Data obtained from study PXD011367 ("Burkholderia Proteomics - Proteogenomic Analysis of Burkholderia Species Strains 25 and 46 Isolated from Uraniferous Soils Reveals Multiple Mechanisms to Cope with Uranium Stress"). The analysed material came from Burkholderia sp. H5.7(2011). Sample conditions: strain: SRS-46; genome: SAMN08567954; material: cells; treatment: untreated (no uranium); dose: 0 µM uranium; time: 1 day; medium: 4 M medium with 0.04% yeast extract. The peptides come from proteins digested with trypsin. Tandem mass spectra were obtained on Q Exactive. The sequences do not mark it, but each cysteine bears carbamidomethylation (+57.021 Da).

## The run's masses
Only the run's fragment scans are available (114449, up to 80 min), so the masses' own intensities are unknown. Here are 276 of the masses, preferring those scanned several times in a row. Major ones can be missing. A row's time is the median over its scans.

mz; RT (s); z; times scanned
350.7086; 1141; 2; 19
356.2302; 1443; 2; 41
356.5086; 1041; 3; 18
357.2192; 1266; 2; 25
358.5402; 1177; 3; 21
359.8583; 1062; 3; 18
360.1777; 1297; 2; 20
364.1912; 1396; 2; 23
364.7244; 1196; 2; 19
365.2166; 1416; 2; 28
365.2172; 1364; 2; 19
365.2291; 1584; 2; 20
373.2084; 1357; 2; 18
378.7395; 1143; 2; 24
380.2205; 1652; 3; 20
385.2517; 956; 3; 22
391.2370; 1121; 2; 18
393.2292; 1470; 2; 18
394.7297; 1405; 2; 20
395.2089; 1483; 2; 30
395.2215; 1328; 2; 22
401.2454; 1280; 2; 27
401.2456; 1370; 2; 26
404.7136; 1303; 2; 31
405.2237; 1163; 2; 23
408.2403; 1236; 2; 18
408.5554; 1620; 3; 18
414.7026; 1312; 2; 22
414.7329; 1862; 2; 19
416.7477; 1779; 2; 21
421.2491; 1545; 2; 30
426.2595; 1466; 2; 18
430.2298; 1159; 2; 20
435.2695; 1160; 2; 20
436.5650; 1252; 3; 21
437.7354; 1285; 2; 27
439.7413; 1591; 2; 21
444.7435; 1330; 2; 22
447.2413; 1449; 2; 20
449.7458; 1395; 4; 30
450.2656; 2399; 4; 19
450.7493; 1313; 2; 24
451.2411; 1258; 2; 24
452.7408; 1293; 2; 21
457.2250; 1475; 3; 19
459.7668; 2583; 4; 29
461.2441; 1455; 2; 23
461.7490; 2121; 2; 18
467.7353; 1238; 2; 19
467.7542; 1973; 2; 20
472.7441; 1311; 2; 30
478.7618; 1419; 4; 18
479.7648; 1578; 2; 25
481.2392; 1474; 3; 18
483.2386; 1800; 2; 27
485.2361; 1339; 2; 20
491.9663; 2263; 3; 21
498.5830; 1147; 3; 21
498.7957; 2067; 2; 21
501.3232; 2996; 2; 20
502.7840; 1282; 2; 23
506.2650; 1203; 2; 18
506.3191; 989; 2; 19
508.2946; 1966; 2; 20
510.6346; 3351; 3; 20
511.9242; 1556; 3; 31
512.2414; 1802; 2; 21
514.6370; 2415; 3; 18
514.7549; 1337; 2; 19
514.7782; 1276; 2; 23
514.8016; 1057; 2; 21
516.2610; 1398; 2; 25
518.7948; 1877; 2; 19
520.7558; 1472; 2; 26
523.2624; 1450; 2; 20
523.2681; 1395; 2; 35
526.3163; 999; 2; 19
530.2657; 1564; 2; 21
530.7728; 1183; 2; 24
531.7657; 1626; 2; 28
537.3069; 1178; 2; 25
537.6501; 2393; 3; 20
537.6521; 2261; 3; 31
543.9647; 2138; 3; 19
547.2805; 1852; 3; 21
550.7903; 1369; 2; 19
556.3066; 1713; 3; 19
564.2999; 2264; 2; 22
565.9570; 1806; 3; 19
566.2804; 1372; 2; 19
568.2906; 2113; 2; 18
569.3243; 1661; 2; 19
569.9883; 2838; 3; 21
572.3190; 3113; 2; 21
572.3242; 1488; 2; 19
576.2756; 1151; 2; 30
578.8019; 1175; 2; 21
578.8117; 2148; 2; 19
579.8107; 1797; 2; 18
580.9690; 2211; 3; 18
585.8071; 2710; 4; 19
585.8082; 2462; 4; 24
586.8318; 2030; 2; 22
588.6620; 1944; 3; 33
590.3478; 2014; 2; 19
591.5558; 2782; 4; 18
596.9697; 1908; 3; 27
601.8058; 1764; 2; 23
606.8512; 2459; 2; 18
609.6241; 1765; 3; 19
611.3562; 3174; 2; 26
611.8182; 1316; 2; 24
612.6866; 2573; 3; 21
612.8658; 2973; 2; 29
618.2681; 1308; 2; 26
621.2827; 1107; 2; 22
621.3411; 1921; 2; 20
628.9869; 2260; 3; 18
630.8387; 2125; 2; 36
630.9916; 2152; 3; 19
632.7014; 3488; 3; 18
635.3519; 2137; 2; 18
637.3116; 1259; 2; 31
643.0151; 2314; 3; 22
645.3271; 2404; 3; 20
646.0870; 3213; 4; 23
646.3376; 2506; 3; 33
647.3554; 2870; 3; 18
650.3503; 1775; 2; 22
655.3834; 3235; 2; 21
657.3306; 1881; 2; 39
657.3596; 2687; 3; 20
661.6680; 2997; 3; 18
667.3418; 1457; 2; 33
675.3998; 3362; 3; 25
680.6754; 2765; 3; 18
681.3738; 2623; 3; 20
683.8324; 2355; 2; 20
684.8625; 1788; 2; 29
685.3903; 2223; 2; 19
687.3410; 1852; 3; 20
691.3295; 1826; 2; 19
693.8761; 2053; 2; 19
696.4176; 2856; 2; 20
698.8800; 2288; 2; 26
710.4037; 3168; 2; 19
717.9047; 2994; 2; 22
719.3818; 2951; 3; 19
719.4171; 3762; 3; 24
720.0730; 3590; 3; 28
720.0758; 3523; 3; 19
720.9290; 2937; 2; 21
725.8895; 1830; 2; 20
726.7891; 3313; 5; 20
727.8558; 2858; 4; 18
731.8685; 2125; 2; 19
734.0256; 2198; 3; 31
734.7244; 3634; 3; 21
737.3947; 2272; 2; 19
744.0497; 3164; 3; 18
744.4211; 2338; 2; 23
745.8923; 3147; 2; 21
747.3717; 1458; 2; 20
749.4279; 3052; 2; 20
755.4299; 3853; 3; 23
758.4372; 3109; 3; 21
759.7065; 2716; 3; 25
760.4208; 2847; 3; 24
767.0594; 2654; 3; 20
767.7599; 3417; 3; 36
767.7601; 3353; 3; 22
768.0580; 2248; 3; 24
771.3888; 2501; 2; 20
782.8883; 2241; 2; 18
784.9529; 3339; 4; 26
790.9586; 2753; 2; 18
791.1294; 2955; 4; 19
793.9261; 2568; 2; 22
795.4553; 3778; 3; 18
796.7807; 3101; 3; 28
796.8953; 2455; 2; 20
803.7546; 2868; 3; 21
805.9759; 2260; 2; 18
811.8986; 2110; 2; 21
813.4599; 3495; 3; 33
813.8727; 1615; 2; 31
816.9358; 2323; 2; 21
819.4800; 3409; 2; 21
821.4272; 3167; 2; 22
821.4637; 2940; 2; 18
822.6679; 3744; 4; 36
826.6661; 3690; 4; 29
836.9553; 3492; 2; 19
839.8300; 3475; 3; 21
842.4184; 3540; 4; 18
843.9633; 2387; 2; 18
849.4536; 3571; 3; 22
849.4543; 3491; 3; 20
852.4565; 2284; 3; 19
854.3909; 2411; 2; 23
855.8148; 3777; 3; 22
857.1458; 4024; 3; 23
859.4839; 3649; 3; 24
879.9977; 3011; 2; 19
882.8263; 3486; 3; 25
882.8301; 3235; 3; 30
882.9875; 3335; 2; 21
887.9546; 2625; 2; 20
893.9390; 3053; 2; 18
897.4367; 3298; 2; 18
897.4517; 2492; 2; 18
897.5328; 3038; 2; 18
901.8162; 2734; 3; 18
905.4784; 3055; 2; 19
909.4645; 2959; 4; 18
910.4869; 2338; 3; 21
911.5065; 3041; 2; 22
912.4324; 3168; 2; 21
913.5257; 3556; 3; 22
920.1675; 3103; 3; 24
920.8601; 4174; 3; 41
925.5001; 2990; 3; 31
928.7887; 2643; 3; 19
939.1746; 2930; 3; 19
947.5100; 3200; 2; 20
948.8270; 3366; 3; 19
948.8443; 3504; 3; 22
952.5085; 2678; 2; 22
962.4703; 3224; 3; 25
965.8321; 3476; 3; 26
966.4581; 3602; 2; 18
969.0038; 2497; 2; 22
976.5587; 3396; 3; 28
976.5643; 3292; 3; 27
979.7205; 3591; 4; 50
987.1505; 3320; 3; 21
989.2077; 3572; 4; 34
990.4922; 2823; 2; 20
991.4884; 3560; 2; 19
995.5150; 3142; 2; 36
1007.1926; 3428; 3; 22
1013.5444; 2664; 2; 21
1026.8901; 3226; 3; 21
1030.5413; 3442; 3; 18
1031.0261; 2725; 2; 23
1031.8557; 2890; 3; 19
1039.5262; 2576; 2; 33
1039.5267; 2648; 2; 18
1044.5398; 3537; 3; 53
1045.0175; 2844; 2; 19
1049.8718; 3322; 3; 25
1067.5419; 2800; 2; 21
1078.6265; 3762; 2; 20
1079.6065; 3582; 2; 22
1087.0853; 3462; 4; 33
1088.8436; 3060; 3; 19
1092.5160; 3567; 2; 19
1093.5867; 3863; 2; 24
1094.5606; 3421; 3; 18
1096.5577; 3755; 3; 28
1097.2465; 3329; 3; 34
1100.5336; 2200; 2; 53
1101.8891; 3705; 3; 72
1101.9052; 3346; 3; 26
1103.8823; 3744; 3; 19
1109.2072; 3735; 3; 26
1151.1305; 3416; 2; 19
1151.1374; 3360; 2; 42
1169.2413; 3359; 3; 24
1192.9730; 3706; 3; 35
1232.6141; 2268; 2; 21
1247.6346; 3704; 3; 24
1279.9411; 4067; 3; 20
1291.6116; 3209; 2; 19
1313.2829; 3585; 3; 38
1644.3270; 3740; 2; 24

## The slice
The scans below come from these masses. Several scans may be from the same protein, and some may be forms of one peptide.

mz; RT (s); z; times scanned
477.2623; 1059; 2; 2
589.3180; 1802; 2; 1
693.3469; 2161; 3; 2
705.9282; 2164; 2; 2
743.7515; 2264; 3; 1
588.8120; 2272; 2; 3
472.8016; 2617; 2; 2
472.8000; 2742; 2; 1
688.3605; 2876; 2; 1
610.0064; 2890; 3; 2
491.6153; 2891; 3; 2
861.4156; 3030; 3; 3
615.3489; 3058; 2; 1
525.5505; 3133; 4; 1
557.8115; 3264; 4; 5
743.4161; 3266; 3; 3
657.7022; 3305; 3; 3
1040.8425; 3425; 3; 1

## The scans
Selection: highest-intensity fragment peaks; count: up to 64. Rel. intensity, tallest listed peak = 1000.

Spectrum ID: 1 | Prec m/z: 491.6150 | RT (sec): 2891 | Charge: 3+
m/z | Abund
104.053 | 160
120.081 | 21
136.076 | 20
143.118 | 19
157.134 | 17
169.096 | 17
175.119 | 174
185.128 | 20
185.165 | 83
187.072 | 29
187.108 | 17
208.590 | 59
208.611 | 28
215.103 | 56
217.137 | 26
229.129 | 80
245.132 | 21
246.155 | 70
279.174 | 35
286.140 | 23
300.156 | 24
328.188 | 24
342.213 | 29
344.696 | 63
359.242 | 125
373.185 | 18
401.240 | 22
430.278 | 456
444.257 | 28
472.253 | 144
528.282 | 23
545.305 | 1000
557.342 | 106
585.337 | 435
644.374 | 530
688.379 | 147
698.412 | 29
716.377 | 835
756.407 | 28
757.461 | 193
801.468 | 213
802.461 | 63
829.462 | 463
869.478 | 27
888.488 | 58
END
Potential peptides: {"SREVLMLVDALAR": 0.99}
From: Transcription termination/antitermination protein NusA (nusA, A0A2S8IBX2, Burkholderia cepacia)
Ion assignments:
104.053	immonium M
157.134	internal-AL-28
175.119	y1
185.128	internal-AL
187.072	internal-DA
187.108	internal-VD-28
215.103	internal-VD
217.137	internal-LM-28
229.129	y2-17
245.132	internal-LM
246.155	y2
286.140	internal-VDA
300.156	internal-DAL
328.188	internal-LVD
342.213	y3-17
359.242	y3
373.185	b3
430.278	y4
444.257	a4
472.253	b4
528.282	y5-17
545.305	y5
557.342	a5
585.337	b5
644.374	y6
688.379	a6
716.377	b6
757.461	y7
801.468	a7
829.462	b7

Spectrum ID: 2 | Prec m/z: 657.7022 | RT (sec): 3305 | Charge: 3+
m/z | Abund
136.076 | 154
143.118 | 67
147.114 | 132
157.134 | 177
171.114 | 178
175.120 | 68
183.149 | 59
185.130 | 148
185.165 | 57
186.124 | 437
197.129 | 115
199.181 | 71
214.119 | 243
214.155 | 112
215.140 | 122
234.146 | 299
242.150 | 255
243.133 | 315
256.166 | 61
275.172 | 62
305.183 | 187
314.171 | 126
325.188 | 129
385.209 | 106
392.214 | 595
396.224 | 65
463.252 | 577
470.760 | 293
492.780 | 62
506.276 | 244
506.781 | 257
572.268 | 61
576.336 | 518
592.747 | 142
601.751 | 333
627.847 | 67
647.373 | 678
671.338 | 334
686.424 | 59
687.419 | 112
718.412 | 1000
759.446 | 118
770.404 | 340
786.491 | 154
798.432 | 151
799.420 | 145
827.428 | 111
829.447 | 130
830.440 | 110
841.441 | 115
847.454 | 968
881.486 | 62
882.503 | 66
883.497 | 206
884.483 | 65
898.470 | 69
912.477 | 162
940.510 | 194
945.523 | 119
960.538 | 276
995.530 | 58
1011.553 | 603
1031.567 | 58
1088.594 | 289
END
Potential peptides: {"NVDKDVVLGALEAALASASK": 0.99}
From: Transcription termination/antitermination protein NusA (nusA, A0A2S8IBX2, Burkholderia cepacia)
Ion assignments:
143.118	internal-LG-28
147.114	y1
157.134	internal-AL-28
171.114	internal-LG
185.130	internal-AL
186.124	a2
214.119	b2
215.140	internal-LE-28
234.146	y2
242.150	internal-LGA
243.133	internal-LE
256.166	internal-AAL
305.183	y3
314.171	internal-DVV
385.209	internal-ALEA
392.214	y4
463.252	y5
470.760	b9^2
506.276	b10^2
506.781	b10^2+i
572.268	b5
576.336	y6
647.373	y7
671.338	b6
718.412	y8
770.404	b7
829.447	y9-18
847.454	y9
883.497	b8
940.510	b9
960.538	y10
1011.553	b10
1031.567	y11
1088.594	y12

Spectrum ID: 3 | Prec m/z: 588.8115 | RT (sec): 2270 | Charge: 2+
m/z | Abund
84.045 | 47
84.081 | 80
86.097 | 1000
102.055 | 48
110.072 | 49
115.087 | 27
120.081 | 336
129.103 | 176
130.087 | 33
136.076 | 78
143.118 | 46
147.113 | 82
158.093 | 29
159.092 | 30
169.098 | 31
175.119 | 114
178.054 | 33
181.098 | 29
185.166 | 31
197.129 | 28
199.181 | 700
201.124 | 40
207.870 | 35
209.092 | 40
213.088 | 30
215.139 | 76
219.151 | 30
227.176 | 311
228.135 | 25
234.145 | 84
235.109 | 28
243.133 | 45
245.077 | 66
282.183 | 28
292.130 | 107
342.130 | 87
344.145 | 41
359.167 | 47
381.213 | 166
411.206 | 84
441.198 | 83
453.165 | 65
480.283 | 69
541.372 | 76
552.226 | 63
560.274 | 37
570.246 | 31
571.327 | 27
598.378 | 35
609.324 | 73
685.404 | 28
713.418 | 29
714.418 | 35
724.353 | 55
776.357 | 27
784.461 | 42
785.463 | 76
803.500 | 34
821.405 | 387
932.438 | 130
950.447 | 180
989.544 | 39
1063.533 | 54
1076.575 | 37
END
Potential peptides: {"IIEPDEVFSK": 0.99}
From: Methanethiol oxidase (WJ96_14035, A0AAW3MR81, Burkholderia ubonensis)
Ion assignments:
84.045	immonium E-18
84.081	immonium K-17
86.097	immonium L/I
102.055	immonium E
120.081	immonium F
129.103	y1-18
130.087	y1-17
147.113	y1
199.181	a2
213.088	internal-PD
215.139	internal-IE-28
227.176	b2
234.145	y2
235.109	internal-FS
243.133	internal-IE
245.077	internal-DE
342.130	internal-EPD
344.145	internal-DEV
381.213	y3
411.206	y7^2
441.198	internal-PDEV
480.283	y4
609.324	y5
724.353	y6
821.405	y7
932.438	y8-18
950.447	y8
1063.533	y9

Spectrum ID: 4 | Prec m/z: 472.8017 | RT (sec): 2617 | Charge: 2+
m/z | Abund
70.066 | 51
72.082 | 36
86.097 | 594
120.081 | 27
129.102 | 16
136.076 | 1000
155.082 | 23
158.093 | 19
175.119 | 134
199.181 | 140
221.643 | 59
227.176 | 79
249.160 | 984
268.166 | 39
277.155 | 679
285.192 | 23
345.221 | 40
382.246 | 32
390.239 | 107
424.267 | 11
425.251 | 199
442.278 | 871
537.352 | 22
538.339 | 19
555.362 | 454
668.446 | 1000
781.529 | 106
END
Potential peptides: {"YLIIPGLR": 0.99}
From: Methanethiol oxidase (WJ96_14035, A0AAW3MR81, Burkholderia ubonensis)
Ion assignments:
70.066	immonium P
86.097	immonium L/I
136.076	immonium Y
155.082	internal-PG
158.093	y1-17
175.119	y1
199.181	internal-LI-28
221.643	y4^2
227.176	internal-LI
249.160	a2
268.166	internal-IPG
277.155	b2
345.221	y3
390.239	b3
424.267	y4-18
425.251	y4-17
442.278	y4
538.339	y5-17
555.362	y5
668.446	y6
781.529	y7

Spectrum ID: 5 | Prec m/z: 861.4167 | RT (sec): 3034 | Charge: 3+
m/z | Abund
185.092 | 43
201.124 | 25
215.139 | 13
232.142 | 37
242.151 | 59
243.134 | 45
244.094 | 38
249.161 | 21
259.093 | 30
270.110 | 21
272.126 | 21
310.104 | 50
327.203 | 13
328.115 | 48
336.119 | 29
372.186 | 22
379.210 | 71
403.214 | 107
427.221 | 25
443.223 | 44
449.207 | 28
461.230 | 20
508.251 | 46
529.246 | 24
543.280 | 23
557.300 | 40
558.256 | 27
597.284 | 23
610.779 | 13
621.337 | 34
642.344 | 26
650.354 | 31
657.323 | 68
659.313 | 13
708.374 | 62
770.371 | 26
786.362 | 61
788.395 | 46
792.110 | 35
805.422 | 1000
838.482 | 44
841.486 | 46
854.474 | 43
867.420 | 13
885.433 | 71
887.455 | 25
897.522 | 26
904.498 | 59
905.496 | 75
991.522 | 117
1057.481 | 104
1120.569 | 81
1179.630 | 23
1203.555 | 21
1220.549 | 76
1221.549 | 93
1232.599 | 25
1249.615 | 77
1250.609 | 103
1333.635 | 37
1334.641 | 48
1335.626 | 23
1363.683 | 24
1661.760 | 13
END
Potential peptides: {"EQKGDVEVGDYIEESVPSIEFGR": 0.99}
From: a variant or close relative of Transcription termination/antitermination protein NusA (nusA, A0A2S8IBX2, Burkholderia cepacia)
Ion assignments:
185.092	b3-17^2
201.124	internal-SI
215.139	internal-IE-28
232.142	y2
243.134	internal-IE
259.093	internal-EE
272.126	internal-GDV
336.119	internal-GDY
379.210	y3
403.214	y7^2
427.221	internal-PSIE
443.223	b4
449.207	internal-GDYI
508.251	y4
529.246	b10^2
558.256	b5
610.779	b11^2
621.337	y5
657.323	b6
708.374	y6
786.362	b7
788.395	y7-17
805.422	y7
867.420	b8-18
885.433	b8
887.455	y8-17
904.498	y8
991.522	y9
1057.481	b10
1120.569	y10
1220.549	b11
1221.549	b11+i
1232.599	y11-17
1249.615	y11
1250.609	y11+i
1333.635	b12
1334.641	b12+i

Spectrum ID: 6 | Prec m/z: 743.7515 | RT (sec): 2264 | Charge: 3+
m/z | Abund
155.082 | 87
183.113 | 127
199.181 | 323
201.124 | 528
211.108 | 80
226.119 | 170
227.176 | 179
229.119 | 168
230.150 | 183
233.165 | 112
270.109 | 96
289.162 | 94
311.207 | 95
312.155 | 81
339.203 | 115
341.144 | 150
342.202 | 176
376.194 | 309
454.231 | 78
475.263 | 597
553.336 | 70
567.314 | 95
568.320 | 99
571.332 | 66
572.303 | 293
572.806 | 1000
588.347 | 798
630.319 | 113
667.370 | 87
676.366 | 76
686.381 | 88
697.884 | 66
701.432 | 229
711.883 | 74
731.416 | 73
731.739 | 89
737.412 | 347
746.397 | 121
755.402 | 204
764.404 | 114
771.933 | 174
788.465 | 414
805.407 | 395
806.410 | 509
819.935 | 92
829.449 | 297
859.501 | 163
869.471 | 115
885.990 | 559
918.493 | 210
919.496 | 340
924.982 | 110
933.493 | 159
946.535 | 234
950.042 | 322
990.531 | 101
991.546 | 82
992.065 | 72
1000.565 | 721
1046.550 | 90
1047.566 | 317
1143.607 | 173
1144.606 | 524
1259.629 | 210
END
Potential peptides: no reliable match
Seems to contain ions of: EVTKLDRPELTSASIIVSGGR (3+, m/z 743.42): b2 229.119, y3 289.162, y4 376.194, y5 475.263, y6 588.347, y7 701.432, y8 788.465, y9 859.501, y10 946.535

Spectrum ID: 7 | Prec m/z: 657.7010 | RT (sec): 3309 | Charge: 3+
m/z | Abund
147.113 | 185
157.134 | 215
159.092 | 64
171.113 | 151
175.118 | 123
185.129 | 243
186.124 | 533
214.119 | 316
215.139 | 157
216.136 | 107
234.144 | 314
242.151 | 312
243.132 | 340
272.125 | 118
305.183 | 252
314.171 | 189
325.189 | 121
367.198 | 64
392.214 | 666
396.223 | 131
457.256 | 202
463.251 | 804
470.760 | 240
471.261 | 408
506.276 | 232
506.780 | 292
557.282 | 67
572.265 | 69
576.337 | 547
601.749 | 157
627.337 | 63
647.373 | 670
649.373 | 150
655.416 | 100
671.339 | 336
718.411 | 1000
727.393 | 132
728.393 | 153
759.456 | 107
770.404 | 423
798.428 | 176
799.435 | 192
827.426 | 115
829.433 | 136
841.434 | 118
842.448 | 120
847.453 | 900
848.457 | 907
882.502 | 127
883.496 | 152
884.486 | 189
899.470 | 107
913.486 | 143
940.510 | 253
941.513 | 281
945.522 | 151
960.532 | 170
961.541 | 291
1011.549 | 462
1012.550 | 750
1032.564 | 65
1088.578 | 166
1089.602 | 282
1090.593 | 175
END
The same precursor as scan 2 and at about the same time. Recurring here: that scan's y3, y4, y5, y6, y7, y8, y9 and y10.
Potential peptides: {"NVDKDVVLGALEAALASASK": 0.99}
From: Transcription termination/antitermination protein NusA (nusA, A0A2S8IBX2, Burkholderia cepacia)
Ion assignments:
147.113	y1
157.134	internal-AL-28
171.113	internal-LG
185.129	internal-AL
186.124	a2
214.119	b2
215.139	internal-LE-28
216.136	y2-18
234.144	y2
242.151	internal-LGA
243.132	internal-LE
272.125	internal-EAA
305.183	y3
314.171	internal-DVV
392.214	y4
463.251	y5
470.760	b9^2
506.276	b10^2
506.780	b10^2+i
572.265	b5
576.337	y6
627.337	b12^2
647.373	y7
671.339	b6
718.411	y8
770.404	b7
829.433	y9-18
847.453	y9
848.457	y9+i
883.496	b8
940.510	b9
941.513	b9+i
960.532	y10
1011.549	b10

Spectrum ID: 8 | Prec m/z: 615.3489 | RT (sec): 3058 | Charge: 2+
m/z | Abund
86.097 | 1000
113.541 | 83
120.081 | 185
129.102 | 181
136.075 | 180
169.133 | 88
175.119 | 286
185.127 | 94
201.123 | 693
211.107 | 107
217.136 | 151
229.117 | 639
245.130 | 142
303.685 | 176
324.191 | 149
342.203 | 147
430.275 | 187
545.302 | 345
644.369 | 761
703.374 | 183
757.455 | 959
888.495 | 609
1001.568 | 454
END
Against scan 1, this peptide measures about 243.14 Da lighter. Shared peaks include scan 1's y1, y4, y5, y6 and y7. Moved by the same mass: scan 1's b4 to 229.117 (b2 here), b5 to 342.203 (b3 here).
Potential peptides: {"EVLMLVDALAR": 0.99}
From: Transcription termination/antitermination protein NusA (nusA, A0A2S8IBX2, Burkholderia cepacia)
Ion assignments:
86.097	immonium L/I
175.119	y1
185.127	internal-AL
201.123	a2
211.107	b2-18
217.136	internal-LM-28
229.117	b2
245.130	internal-LM
324.191	b3-18
342.203	b3
430.275	y4
545.302	y5
644.369	y6
757.455	y7
888.495	y8
1001.568	y9

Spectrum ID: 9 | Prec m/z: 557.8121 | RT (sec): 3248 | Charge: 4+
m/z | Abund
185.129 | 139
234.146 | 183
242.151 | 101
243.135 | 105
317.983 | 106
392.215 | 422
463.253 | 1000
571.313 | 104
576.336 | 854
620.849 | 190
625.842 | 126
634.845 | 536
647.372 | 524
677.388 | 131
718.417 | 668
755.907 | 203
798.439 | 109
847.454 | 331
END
Against scan 2, this peptide measures about 257.13 Da heavier. Recurring here: scan 2's y2, y4, y5, y6, y7, y8 and y9. Moved by the same mass, divided by the ion's charge: that scan's b10^2 to 634.845 (b12^2 here).
Potential peptides: {"EKNVDKDVVLGALEAALASASK": 0.90}
From: Transcription termination/antitermination protein NusA (nusA, A0A2S8IBX2, Burkholderia cepacia)
Ion assignments:
185.129	internal-AL
234.146	y2
242.151	internal-LGA
243.135	internal-LE
392.215	y4
463.253	y5
576.336	y6
625.842	b12-18^2
634.845	b12^2
647.372	y7
718.417	y8
755.907	b14^2
847.454	y9

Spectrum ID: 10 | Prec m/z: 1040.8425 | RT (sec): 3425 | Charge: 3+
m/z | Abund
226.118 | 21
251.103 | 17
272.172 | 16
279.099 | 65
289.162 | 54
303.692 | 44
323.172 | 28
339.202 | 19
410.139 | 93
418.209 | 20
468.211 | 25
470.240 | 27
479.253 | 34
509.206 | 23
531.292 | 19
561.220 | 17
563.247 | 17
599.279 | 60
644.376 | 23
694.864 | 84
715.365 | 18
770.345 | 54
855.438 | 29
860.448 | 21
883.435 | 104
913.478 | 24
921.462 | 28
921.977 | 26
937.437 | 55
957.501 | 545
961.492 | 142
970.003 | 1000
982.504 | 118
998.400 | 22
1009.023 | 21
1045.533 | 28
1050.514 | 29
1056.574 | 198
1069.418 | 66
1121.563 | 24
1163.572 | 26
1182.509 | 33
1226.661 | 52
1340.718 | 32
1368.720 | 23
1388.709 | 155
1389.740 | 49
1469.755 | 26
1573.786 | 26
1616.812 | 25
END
Potential peptides: {"DYMVSSEWALPPQFENGIVP(ox)EELLANR": 0.30, "other": 0.70}
From: Methanethiol oxidase (WJ96_14035, A0AAW3MR81, Burkholderia ubonensis), if the peptide is right
Ion assignments:
226.118	internal-PQ
251.103	a2
279.099	b2
289.162	y2
323.172	internal-PPQ
410.139	b3
470.240	y8-18^2
479.253	y8^2
509.206	b4
599.279	internal-PPQFE
921.462	y16^2
957.501	y8
961.492	y17-17^2
970.003	y17^2
998.400	b8
1056.574	y9
1069.418	b9
1182.509	b10
1226.661	y11
1340.718	y12
1469.755	y13
1616.812	y14

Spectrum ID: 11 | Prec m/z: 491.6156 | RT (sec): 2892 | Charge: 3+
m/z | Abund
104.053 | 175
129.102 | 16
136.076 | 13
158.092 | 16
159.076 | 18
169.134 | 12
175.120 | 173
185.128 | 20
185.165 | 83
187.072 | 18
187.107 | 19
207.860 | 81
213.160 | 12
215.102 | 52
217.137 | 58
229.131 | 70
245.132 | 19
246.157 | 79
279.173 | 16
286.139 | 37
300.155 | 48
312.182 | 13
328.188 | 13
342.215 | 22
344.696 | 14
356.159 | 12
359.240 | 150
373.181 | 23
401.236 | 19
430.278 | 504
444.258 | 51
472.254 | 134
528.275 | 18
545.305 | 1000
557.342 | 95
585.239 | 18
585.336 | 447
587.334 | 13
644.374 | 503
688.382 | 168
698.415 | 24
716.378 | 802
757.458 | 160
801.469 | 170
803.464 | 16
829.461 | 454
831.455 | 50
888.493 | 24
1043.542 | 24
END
Same precursor as scan 1 and at about the same time. Recurring here: scan 1's b7, y1, y2, y3, y4, y5, y6 and y7.
Potential peptides: {"SREVLMLVDALAR": 0.99}
From: Transcription termination/antitermination protein NusA (nusA, A0A2S8IBX2, Burkholderia cepacia)
Ion assignments:
104.053	immonium M
158.092	y1-17
159.076	internal-DA-28
175.120	y1
185.128	internal-AL
185.165	internal-VL-28
187.072	internal-DA
187.107	internal-VD-28
213.160	internal-VL
215.102	internal-VD
217.137	internal-LM-28
229.131	y2-17
245.132	internal-LM
246.157	y2
286.139	internal-VDA
300.155	internal-DAL
328.188	internal-LVD
342.215	y3-17
356.159	b3-17
359.240	y3
373.181	b3
430.278	y4
444.258	a4
472.254	b4
528.275	y5-17
545.305	y5
557.342	a5
585.336	b5
644.374	y6
688.382	a6
716.378	b6
757.458	y7
801.469	a7
829.461	b7
888.493	y8

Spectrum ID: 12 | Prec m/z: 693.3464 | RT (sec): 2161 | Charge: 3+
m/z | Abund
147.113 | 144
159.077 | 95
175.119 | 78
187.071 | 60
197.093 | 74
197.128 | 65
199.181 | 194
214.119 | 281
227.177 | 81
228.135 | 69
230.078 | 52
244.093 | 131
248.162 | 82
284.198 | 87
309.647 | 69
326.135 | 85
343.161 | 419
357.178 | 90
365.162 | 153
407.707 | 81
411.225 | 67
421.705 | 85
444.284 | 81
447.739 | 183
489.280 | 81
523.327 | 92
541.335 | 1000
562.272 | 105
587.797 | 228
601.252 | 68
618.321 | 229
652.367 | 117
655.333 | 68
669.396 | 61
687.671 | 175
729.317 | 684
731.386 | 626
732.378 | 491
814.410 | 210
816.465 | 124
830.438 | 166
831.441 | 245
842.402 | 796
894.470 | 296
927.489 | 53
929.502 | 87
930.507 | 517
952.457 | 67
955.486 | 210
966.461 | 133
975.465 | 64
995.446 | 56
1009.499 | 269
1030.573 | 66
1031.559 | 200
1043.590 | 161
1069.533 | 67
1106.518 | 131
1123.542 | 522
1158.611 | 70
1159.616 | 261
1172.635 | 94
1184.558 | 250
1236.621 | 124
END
Potential peptides: {"DAEREQILNDYLERGEK": 0.99}
From: Transcription termination/antitermination protein NusA (nusA, A0A2S8IBX2, Burkholderia cepacia)
Ion assignments:
147.113	y1
159.077	a2
187.071	b2
199.181	internal-IL-28
227.177	internal-IL
228.135	internal-LN
230.078	internal-ND
365.162	b6^2
421.705	b7^2
447.739	y7^2
489.280	y4
562.272	y9^2
618.321	y5
687.671	precursor-17^3
729.317	b6
814.410	a7
842.402	b7
894.470	y7
927.489	a8
955.486	b8
966.461	b16^2
1009.499	y8
1069.533	b9
1106.518	y9-17
1123.542	y9
1184.558	b10
1236.621	y10
Probable second peptide in the scan: VNEINFQPPVTK (2+, m/z 693.38): b2 214.119, y2 248.162, b3 343.161, y4 444.284, y5 541.335, y6 669.396, y7 816.465, y8 930.507, y9 1043.590, y10 1172.635

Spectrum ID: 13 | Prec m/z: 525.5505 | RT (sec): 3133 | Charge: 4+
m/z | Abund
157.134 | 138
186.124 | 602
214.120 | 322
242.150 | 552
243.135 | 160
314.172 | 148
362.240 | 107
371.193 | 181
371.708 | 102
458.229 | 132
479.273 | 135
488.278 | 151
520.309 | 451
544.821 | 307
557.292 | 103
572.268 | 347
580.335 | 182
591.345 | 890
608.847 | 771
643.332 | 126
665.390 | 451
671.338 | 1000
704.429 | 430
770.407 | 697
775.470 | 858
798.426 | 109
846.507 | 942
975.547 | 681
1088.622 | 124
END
Against scan 2, the neutral mass is about 128.09 Da heavier. Shared peaks include scan 2's b2, b5, b6 and b7. Shifted by that mass: scan 2's y2 to 362.240 (y3 here), y4 to 520.309 (y5 here), y5 to 591.345 (y6 here), y6 to 704.429 (y7 here), y7 to 775.470 (y8 here).
Potential peptides: {"NVDKDVVLGALEAALASASKK": 0.99}
From: Transcription termination/antitermination protein NusA (nusA, A0A2S8IBX2, Burkholderia cepacia)
Ion assignments:
186.124	a2
214.120	b2
242.150	internal-LGA
243.135	internal-LE
314.172	internal-DVV
362.240	y3
371.193	internal-GALE
458.229	internal-VDKD
479.273	y10-18^2
488.278	y10^2
520.309	y5
544.821	y11^2
572.268	b5
580.335	y12^2
591.345	y6
608.847	y13^2
665.390	y14^2
671.338	b6
704.429	y7
770.407	b7
775.470	y8
846.507	y9
975.547	y10
1088.622	y11

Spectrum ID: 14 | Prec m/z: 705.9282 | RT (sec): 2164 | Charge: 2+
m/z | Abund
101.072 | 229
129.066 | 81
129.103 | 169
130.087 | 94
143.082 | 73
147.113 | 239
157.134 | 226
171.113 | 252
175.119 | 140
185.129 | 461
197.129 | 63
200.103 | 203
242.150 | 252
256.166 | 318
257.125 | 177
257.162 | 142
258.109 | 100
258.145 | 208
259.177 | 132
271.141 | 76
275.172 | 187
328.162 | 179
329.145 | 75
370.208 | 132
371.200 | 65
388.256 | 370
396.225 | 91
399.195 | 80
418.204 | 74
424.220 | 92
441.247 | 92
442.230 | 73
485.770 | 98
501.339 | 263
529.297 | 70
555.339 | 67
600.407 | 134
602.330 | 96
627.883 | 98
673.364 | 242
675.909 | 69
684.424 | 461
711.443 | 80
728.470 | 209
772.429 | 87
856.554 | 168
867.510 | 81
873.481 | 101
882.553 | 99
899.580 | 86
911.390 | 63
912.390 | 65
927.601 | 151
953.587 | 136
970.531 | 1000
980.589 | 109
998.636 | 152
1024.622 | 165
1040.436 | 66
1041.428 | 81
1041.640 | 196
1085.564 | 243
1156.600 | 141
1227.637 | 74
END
Potential peptides: {"IGAQAAK(carb)QVILQK": 0.90}
From: Transcription termination/antitermination protein NusA (nusA, A0A2S8IBX2, Burkholderia cepacia)
Ion assignments:
101.072	immonium Q
129.103	y1-18
130.087	y1-17
147.113	y1
171.113	b2
242.150	b3
257.125	internal-GAQ
257.162	y2-18
258.145	y2-17
271.141	internal-AQA
275.172	y2
328.162	internal-GAQA
370.208	b4
388.256	y3
424.220	b5-17
441.247	b5
501.339	y4
600.407	y5
711.443	y6-17
728.470	y6
953.587	y8-17
1024.622	y9-17
1041.640	y9

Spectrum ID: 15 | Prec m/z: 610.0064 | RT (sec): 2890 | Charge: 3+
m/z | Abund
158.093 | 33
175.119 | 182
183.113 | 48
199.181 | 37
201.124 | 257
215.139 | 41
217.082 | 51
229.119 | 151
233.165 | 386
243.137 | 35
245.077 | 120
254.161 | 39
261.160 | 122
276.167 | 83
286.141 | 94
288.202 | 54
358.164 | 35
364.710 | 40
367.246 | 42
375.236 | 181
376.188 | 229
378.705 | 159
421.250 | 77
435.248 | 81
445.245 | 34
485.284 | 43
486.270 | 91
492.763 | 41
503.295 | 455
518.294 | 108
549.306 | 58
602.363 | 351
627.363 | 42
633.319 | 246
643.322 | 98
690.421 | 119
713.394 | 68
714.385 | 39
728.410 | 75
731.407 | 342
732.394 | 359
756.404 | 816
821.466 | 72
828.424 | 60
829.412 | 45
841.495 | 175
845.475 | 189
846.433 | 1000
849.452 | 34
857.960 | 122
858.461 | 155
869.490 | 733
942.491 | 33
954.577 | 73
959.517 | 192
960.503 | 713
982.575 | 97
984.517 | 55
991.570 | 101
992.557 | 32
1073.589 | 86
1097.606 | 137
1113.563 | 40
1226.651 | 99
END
Potential peptides: {"IPRPYELIDEVQSLR": 0.99}
From: Fis family transcriptional regulator (WL73_34205, A0A105J3D2, Burkholderia ubonensis)
Ion assignments:
158.093	y1-17
175.119	y1
183.113	internal-SL-18
201.124	internal-SL
215.139	internal-EL-28
217.082	internal-DE-28
229.119	internal-ID
243.137	internal-EL
245.077	internal-DE
254.161	internal-PR
288.202	y2
358.164	internal-IDE
367.246	b3
375.236	y3
378.705	b6^2
435.248	b7^2
485.284	y4-18
486.270	y4-17
503.295	y4
549.306	b9^2
602.363	y5
627.363	b5
643.322	internal-PRPYE
713.394	y6-18
714.385	y6-17
728.410	a6
731.407	y6
756.404	b6
828.424	y7-18
829.412	y7-17
841.495	a7
846.433	y7
849.452	y14-17^2
857.960	y14^2
858.461	y14^2+i
869.490	b7
942.491	y8-17
954.577	a8
959.517	y8
982.575	b8
1097.606	b9
1226.651	b10
Probable second peptide in the scan: FLDLVDLETR (2+, m/z 610.83): b2 261.160, y2 276.167, b3 376.188, y4 518.294, y5 633.319, y6 732.394, y7 845.475, y8 960.503, y9 1073.589

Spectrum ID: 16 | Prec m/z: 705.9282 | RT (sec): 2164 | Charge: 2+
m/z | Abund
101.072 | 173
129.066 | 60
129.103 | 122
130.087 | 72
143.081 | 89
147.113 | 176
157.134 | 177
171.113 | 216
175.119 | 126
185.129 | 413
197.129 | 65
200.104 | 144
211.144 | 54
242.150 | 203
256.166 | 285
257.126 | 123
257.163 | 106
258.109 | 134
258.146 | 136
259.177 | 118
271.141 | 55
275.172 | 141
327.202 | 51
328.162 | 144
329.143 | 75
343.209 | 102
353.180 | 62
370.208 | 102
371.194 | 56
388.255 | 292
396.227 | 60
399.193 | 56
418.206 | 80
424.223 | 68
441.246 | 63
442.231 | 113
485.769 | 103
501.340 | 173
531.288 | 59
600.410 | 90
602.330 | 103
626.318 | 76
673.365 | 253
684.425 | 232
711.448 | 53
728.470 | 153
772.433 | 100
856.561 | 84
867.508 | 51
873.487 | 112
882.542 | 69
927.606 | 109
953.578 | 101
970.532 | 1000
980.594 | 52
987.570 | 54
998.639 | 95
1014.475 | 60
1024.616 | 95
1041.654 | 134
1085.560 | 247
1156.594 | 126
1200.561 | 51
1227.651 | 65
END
The same precursor as scan 14 and at about the same time. Shared peaks include that scan's b4, b5, y1, y2, y3, y4, y5 and y6.
Potential peptides: {"IGAQAAK(carb)QVILQK": 0.90}
From: Transcription termination/antitermination protein NusA (nusA, A0A2S8IBX2, Burkholderia cepacia)
Ion assignments:
101.072	immonium Q
129.103	y1-18
130.087	y1-17
147.113	y1
171.113	b2
242.150	b3
257.126	internal-GAQ
257.163	y2-18
258.146	y2-17
271.141	internal-AQA
275.172	y2
328.162	internal-GAQA
353.180	b4-17
370.208	b4
388.255	y3
424.223	b5-17
441.246	b5
501.340	y4
600.410	y5
711.448	y6-17
728.470	y6
882.542	y7-17
953.578	y8-17
1024.616	y9-17

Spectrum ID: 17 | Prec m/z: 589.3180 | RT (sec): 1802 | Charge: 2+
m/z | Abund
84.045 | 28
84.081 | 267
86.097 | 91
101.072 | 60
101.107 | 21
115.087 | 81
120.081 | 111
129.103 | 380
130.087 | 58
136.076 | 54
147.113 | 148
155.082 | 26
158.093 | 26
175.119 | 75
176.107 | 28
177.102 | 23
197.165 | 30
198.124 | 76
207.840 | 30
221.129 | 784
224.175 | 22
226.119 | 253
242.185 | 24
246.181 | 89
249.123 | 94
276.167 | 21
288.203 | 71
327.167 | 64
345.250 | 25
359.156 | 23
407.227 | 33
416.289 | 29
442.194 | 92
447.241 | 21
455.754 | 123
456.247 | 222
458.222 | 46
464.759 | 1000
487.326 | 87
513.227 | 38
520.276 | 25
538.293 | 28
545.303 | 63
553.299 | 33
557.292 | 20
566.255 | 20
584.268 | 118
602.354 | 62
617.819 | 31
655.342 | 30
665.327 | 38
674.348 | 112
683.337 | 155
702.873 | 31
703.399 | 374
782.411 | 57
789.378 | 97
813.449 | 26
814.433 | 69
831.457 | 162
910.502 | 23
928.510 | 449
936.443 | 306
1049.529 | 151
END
Potential peptides: {"KLFDEGAEIR": 0.99}
From: Transcription termination/antitermination protein NusA (nusA, A0A2S8IBX2, Burkholderia cepacia)
Ion assignments:
84.045	immonium E-18
84.081	immonium K-17
86.097	immonium L/I
101.107	a1
120.081	immonium F
158.093	y1-17
175.119	y1
224.175	b2-18
242.185	b2
288.203	y2
545.303	y5
674.348	y6
789.378	y7
936.443	y8
1049.529	y9

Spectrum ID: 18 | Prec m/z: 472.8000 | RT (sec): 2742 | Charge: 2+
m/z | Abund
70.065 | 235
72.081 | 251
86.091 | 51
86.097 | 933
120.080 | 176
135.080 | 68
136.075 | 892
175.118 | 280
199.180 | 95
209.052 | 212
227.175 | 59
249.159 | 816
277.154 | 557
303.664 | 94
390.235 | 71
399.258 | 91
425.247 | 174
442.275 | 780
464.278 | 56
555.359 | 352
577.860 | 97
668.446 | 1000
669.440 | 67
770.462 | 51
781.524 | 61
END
The same precursor as scan 4, but 2 min later. Recurring here: scan 4's b2, b3, y1, y4, y5, y6 and y7.
Potential peptides: {"YLIIPGLR": 0.99}
From: Methanethiol oxidase (WJ96_14035, A0AAW3MR81, Burkholderia ubonensis)
Ion assignments:
70.065	immonium P
86.097	immonium L/I
136.075	immonium Y
175.118	y1
199.180	internal-LI-28
227.175	internal-LI
249.159	a2
277.154	b2
390.235	b3
425.247	y4-17
442.275	y4
464.278	precursor-17^2
555.359	y5
668.446	y6
781.524	y7

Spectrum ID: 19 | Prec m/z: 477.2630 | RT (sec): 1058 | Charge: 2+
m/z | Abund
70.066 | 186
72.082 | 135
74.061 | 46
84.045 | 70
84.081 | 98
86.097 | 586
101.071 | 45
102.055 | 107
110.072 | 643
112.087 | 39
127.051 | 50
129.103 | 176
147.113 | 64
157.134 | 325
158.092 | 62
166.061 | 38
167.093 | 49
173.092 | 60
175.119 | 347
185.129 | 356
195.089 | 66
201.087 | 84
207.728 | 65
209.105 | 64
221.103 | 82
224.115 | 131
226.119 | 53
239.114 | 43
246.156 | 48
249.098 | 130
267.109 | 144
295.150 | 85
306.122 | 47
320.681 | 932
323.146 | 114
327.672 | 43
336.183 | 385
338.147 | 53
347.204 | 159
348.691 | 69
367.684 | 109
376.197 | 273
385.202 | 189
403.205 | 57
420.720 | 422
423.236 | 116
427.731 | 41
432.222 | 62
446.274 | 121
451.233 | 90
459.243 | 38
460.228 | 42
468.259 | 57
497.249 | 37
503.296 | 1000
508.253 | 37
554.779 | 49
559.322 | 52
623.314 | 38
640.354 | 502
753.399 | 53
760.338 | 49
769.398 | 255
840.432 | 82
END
Potential peptides: {"LAEHGVATR": 0.99}
From: a variant or close relative of Transcription termination/antitermination protein NusA (nusA, A0A2S8IBX2, Burkholderia cepacia)
Ion assignments:
72.082	immonium V
74.061	immonium T
84.045	immonium E-18
86.097	immonium L/I
102.055	immonium E
110.072	immonium H
112.087	immonium R-17
157.134	a2
158.092	y1-17
167.093	internal-HG-28
173.092	internal-AT
175.119	y1
185.129	b2
195.089	internal-HG
201.087	internal-AE
226.119	b4^2
239.114	internal-EH-28
249.098	internal-EH-18
267.109	internal-EH
320.681	y6^2
338.147	internal-AEH
347.204	y3
376.197	y7-18^2
385.202	y7^2
420.720	y8^2
423.236	a4
446.274	y4
451.233	b4
468.259	precursor-18^2
503.296	y5
508.253	b5
640.354	y6
769.398	y7
840.432	y8

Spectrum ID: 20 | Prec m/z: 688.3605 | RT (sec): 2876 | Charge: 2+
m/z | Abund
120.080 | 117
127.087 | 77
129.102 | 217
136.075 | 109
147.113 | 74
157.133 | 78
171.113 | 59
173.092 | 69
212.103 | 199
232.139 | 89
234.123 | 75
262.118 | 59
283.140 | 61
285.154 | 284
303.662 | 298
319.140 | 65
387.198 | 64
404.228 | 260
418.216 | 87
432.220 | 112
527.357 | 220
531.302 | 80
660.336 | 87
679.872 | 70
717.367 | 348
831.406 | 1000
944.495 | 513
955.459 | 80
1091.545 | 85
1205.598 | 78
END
Potential peptides: {"LGNFINGELWGR": 0.99}
From: Phosphatidylglycerol--prolipoprotein diacylglyceryl transferase (lgt, A0AA88Z5P5, Burkholderia cepacia)
Ion assignments:
120.080	immonium F
171.113	b2
232.139	y2
234.123	internal-NF-28
262.118	internal-NF
285.154	b3
319.140	internal-GNF
404.228	a4
418.216	y3
432.220	b4
531.302	y4
660.336	y5
717.367	y6
831.406	y7
944.495	y8
1091.545	y9
1205.598	y10

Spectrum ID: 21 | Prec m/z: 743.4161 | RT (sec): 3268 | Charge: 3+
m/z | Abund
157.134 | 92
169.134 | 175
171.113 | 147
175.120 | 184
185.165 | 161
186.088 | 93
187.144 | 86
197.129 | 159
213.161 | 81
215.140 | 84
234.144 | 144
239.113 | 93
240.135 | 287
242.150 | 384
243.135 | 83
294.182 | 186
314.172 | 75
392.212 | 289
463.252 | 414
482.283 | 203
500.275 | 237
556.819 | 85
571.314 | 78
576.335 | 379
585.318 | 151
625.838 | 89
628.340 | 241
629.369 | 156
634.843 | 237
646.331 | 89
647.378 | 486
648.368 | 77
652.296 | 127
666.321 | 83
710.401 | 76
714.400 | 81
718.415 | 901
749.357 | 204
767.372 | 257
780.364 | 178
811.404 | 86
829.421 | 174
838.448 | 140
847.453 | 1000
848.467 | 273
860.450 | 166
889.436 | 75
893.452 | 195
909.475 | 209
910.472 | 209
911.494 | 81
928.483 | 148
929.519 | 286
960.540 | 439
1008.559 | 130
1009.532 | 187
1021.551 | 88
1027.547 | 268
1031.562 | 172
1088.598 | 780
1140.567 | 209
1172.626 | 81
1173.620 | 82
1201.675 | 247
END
The same neutral mass as scan 9, at another charge and at about the same time. Shared peaks include scan 9's b12^2, y2, y4, y5, y6, y7, y8 and y9.
Potential peptides: {"EKNVDKDVVLGALEAALASASK": 0.99}
From: Transcription termination/antitermination protein NusA (nusA, A0A2S8IBX2, Burkholderia cepacia)
Ion assignments:
171.113	internal-LG
185.165	internal-VL-28
213.161	internal-VL
215.140	internal-LE-28
234.144	y2
240.135	b2-18
242.150	internal-LGA
243.135	internal-LE
314.172	internal-DVV
392.212	y4
463.252	y5
576.335	y6
625.838	b12-18^2
629.369	y7-18
634.843	b12^2
647.378	y7
718.415	y8
811.404	b7-18
829.421	b7
847.453	y9
910.472	b8-18
928.483	b8
960.540	y10
1009.532	b9-18
1027.547	b9
1031.562	y11
1088.598	y12
1201.675	y13
Probable second peptide in the scan: THLQDATPLTLGQEFSGYVAQLDHGIR (4+, m/z 742.63): y1 175.120, b2 239.113, y4 482.283, b6 666.321, y6 710.401, b7 767.372, y9 1008.559

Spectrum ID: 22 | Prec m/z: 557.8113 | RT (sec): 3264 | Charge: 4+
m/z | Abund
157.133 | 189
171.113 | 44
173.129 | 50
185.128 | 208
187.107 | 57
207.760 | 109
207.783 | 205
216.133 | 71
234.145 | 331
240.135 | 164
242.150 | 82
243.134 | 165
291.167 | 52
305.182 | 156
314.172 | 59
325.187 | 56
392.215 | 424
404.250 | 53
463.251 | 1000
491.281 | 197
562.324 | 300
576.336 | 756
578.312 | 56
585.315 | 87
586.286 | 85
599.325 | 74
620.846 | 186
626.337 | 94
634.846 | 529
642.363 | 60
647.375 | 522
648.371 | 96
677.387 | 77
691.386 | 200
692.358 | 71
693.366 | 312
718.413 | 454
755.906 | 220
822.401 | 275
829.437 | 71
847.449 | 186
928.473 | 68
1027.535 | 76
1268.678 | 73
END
Same precursor as scan 9 and at about the same time. Shared peaks include scan 9's b14^2, y2, y4, y5, y6, y7, y8 and y9.
Potential peptides: {"EKNVDKDVVLGALEAALASASK": 0.99}
From: Transcription termination/antitermination protein NusA (nusA, A0A2S8IBX2, Burkholderia cepacia)
Ion assignments:
157.133	internal-AL-28
171.113	internal-LG
185.128	internal-AL
216.133	y2-18
234.145	y2
240.135	b2-18
242.150	internal-LGA
243.134	internal-LE
305.182	y3
314.172	internal-DVV
392.215	y4
463.251	y5
576.336	y6
586.286	b5
599.325	b11^2
626.337	b12-17^2
634.846	b12^2
642.363	y14-17^2
647.375	y7
691.386	b13^2
718.413	y8
755.906	b14^2
829.437	y9-18
847.449	y9
928.473	b8
1027.535	b9
1268.678	b12

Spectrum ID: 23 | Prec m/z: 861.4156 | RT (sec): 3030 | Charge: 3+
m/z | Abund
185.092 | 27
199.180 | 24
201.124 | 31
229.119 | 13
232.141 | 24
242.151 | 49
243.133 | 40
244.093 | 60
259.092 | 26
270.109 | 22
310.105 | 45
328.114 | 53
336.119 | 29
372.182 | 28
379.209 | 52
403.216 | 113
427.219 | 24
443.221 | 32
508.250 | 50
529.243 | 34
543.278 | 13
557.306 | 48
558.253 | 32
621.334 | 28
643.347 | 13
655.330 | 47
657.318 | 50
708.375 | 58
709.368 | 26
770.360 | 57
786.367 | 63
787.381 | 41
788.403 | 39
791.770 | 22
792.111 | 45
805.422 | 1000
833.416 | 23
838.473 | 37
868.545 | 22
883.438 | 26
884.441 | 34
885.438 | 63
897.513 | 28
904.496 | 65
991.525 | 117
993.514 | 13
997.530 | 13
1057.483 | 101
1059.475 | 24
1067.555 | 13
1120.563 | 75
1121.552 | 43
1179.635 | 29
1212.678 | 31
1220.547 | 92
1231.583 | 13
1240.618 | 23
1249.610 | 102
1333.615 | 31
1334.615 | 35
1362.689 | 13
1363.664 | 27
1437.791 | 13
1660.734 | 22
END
Same precursor as scan 5 and at about the same time. The peaks in common include that scan's y5, y6, y7, y7^2, y8, y9, y10 and y11.
Potential peptides: {"EQKGDVEVGDYIEESVPSIEFGR": 0.99}
From: a variant or close relative of Transcription termination/antitermination protein NusA (nusA, A0A2S8IBX2, Burkholderia cepacia)
Ion assignments:
185.092	b3-17^2
201.124	internal-SI
229.119	internal-VE
232.141	y2
243.133	internal-IE
259.092	internal-EE
336.119	internal-GDY
379.209	y3
403.216	y7^2
427.219	internal-PSIE
443.221	b4
508.250	y4
529.243	b10^2
558.253	b5
621.334	y5
657.318	b6
708.375	y6
786.367	b7
788.403	y7-17
805.422	y7
885.438	b8
904.496	y8
991.525	y9
1057.483	b10
1120.563	y10
1220.547	b11
1231.583	y11-18
1249.610	y11
1333.615	b12
1334.615	b12+i
1362.689	y12
1660.734	b15-18

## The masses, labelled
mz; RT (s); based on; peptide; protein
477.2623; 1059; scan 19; LAEHGVATR; a variant or close relative of nusA
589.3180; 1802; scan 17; KLFDEGAEIR; nusA
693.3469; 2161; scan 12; DAEREQILNDYLERGEK; nusA
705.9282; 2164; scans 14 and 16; IGAQAAK(carb)QVILQK; nusA
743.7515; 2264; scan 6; unassigned; -
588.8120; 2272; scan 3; IIEPDEVFSK; Methanethiol oxidase (A0AAW3MR81)
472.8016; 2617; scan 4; YLIIPGLR; Methanethiol oxidase (A0AAW3MR81)
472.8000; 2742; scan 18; YLIIPGLR; Methanethiol oxidase (A0AAW3MR81)
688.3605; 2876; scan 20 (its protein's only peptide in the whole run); LGNFINGELWGR; lgt (rests on one peptide)
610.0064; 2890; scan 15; IPRPYELIDEVQSLR; Fis family transcriptional regulator (A0A105J3D2)
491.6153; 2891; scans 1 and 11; SREVLMLVDALAR; nusA
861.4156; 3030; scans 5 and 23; EQKGDVEVGDYIEESVPSIEFGR; a variant or close relative of nusA
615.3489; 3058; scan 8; EVLMLVDALAR; nusA
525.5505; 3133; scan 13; NVDKDVVLGALEAALASASKK; nusA
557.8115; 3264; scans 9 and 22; EKNVDKDVVLGALEAALASASK; nusA
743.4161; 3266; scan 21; EKNVDKDVVLGALEAALASASK; nusA
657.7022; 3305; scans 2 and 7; NVDKDVVLGALEAALASASK; nusA
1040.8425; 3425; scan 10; DYMVSSEWALPPQFENGIVP(ox)EELLANR (only a guess); Methanethiol oxidase (A0AAW3MR81), if the peptide is right

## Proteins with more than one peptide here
- Scans 1, 2, 5, 7, 8, 9, 11, 12, 13, 14, 16, 17, 19, 21, 22 and 23: 10 peptides of Transcription termination/antitermination protein NusA (nusA, A0A2S8IBX2, Burkholderia cepacia) or of its close relatives.
- Scans 3, 4 and 18: 2 peptides of Methanethiol oxidase (WJ96_14035, A0AAW3MR81, Burkholderia ubonensis). These scans cover residues 93-100 and 121-130 of its 468 residues. Scan 10 may belong here too.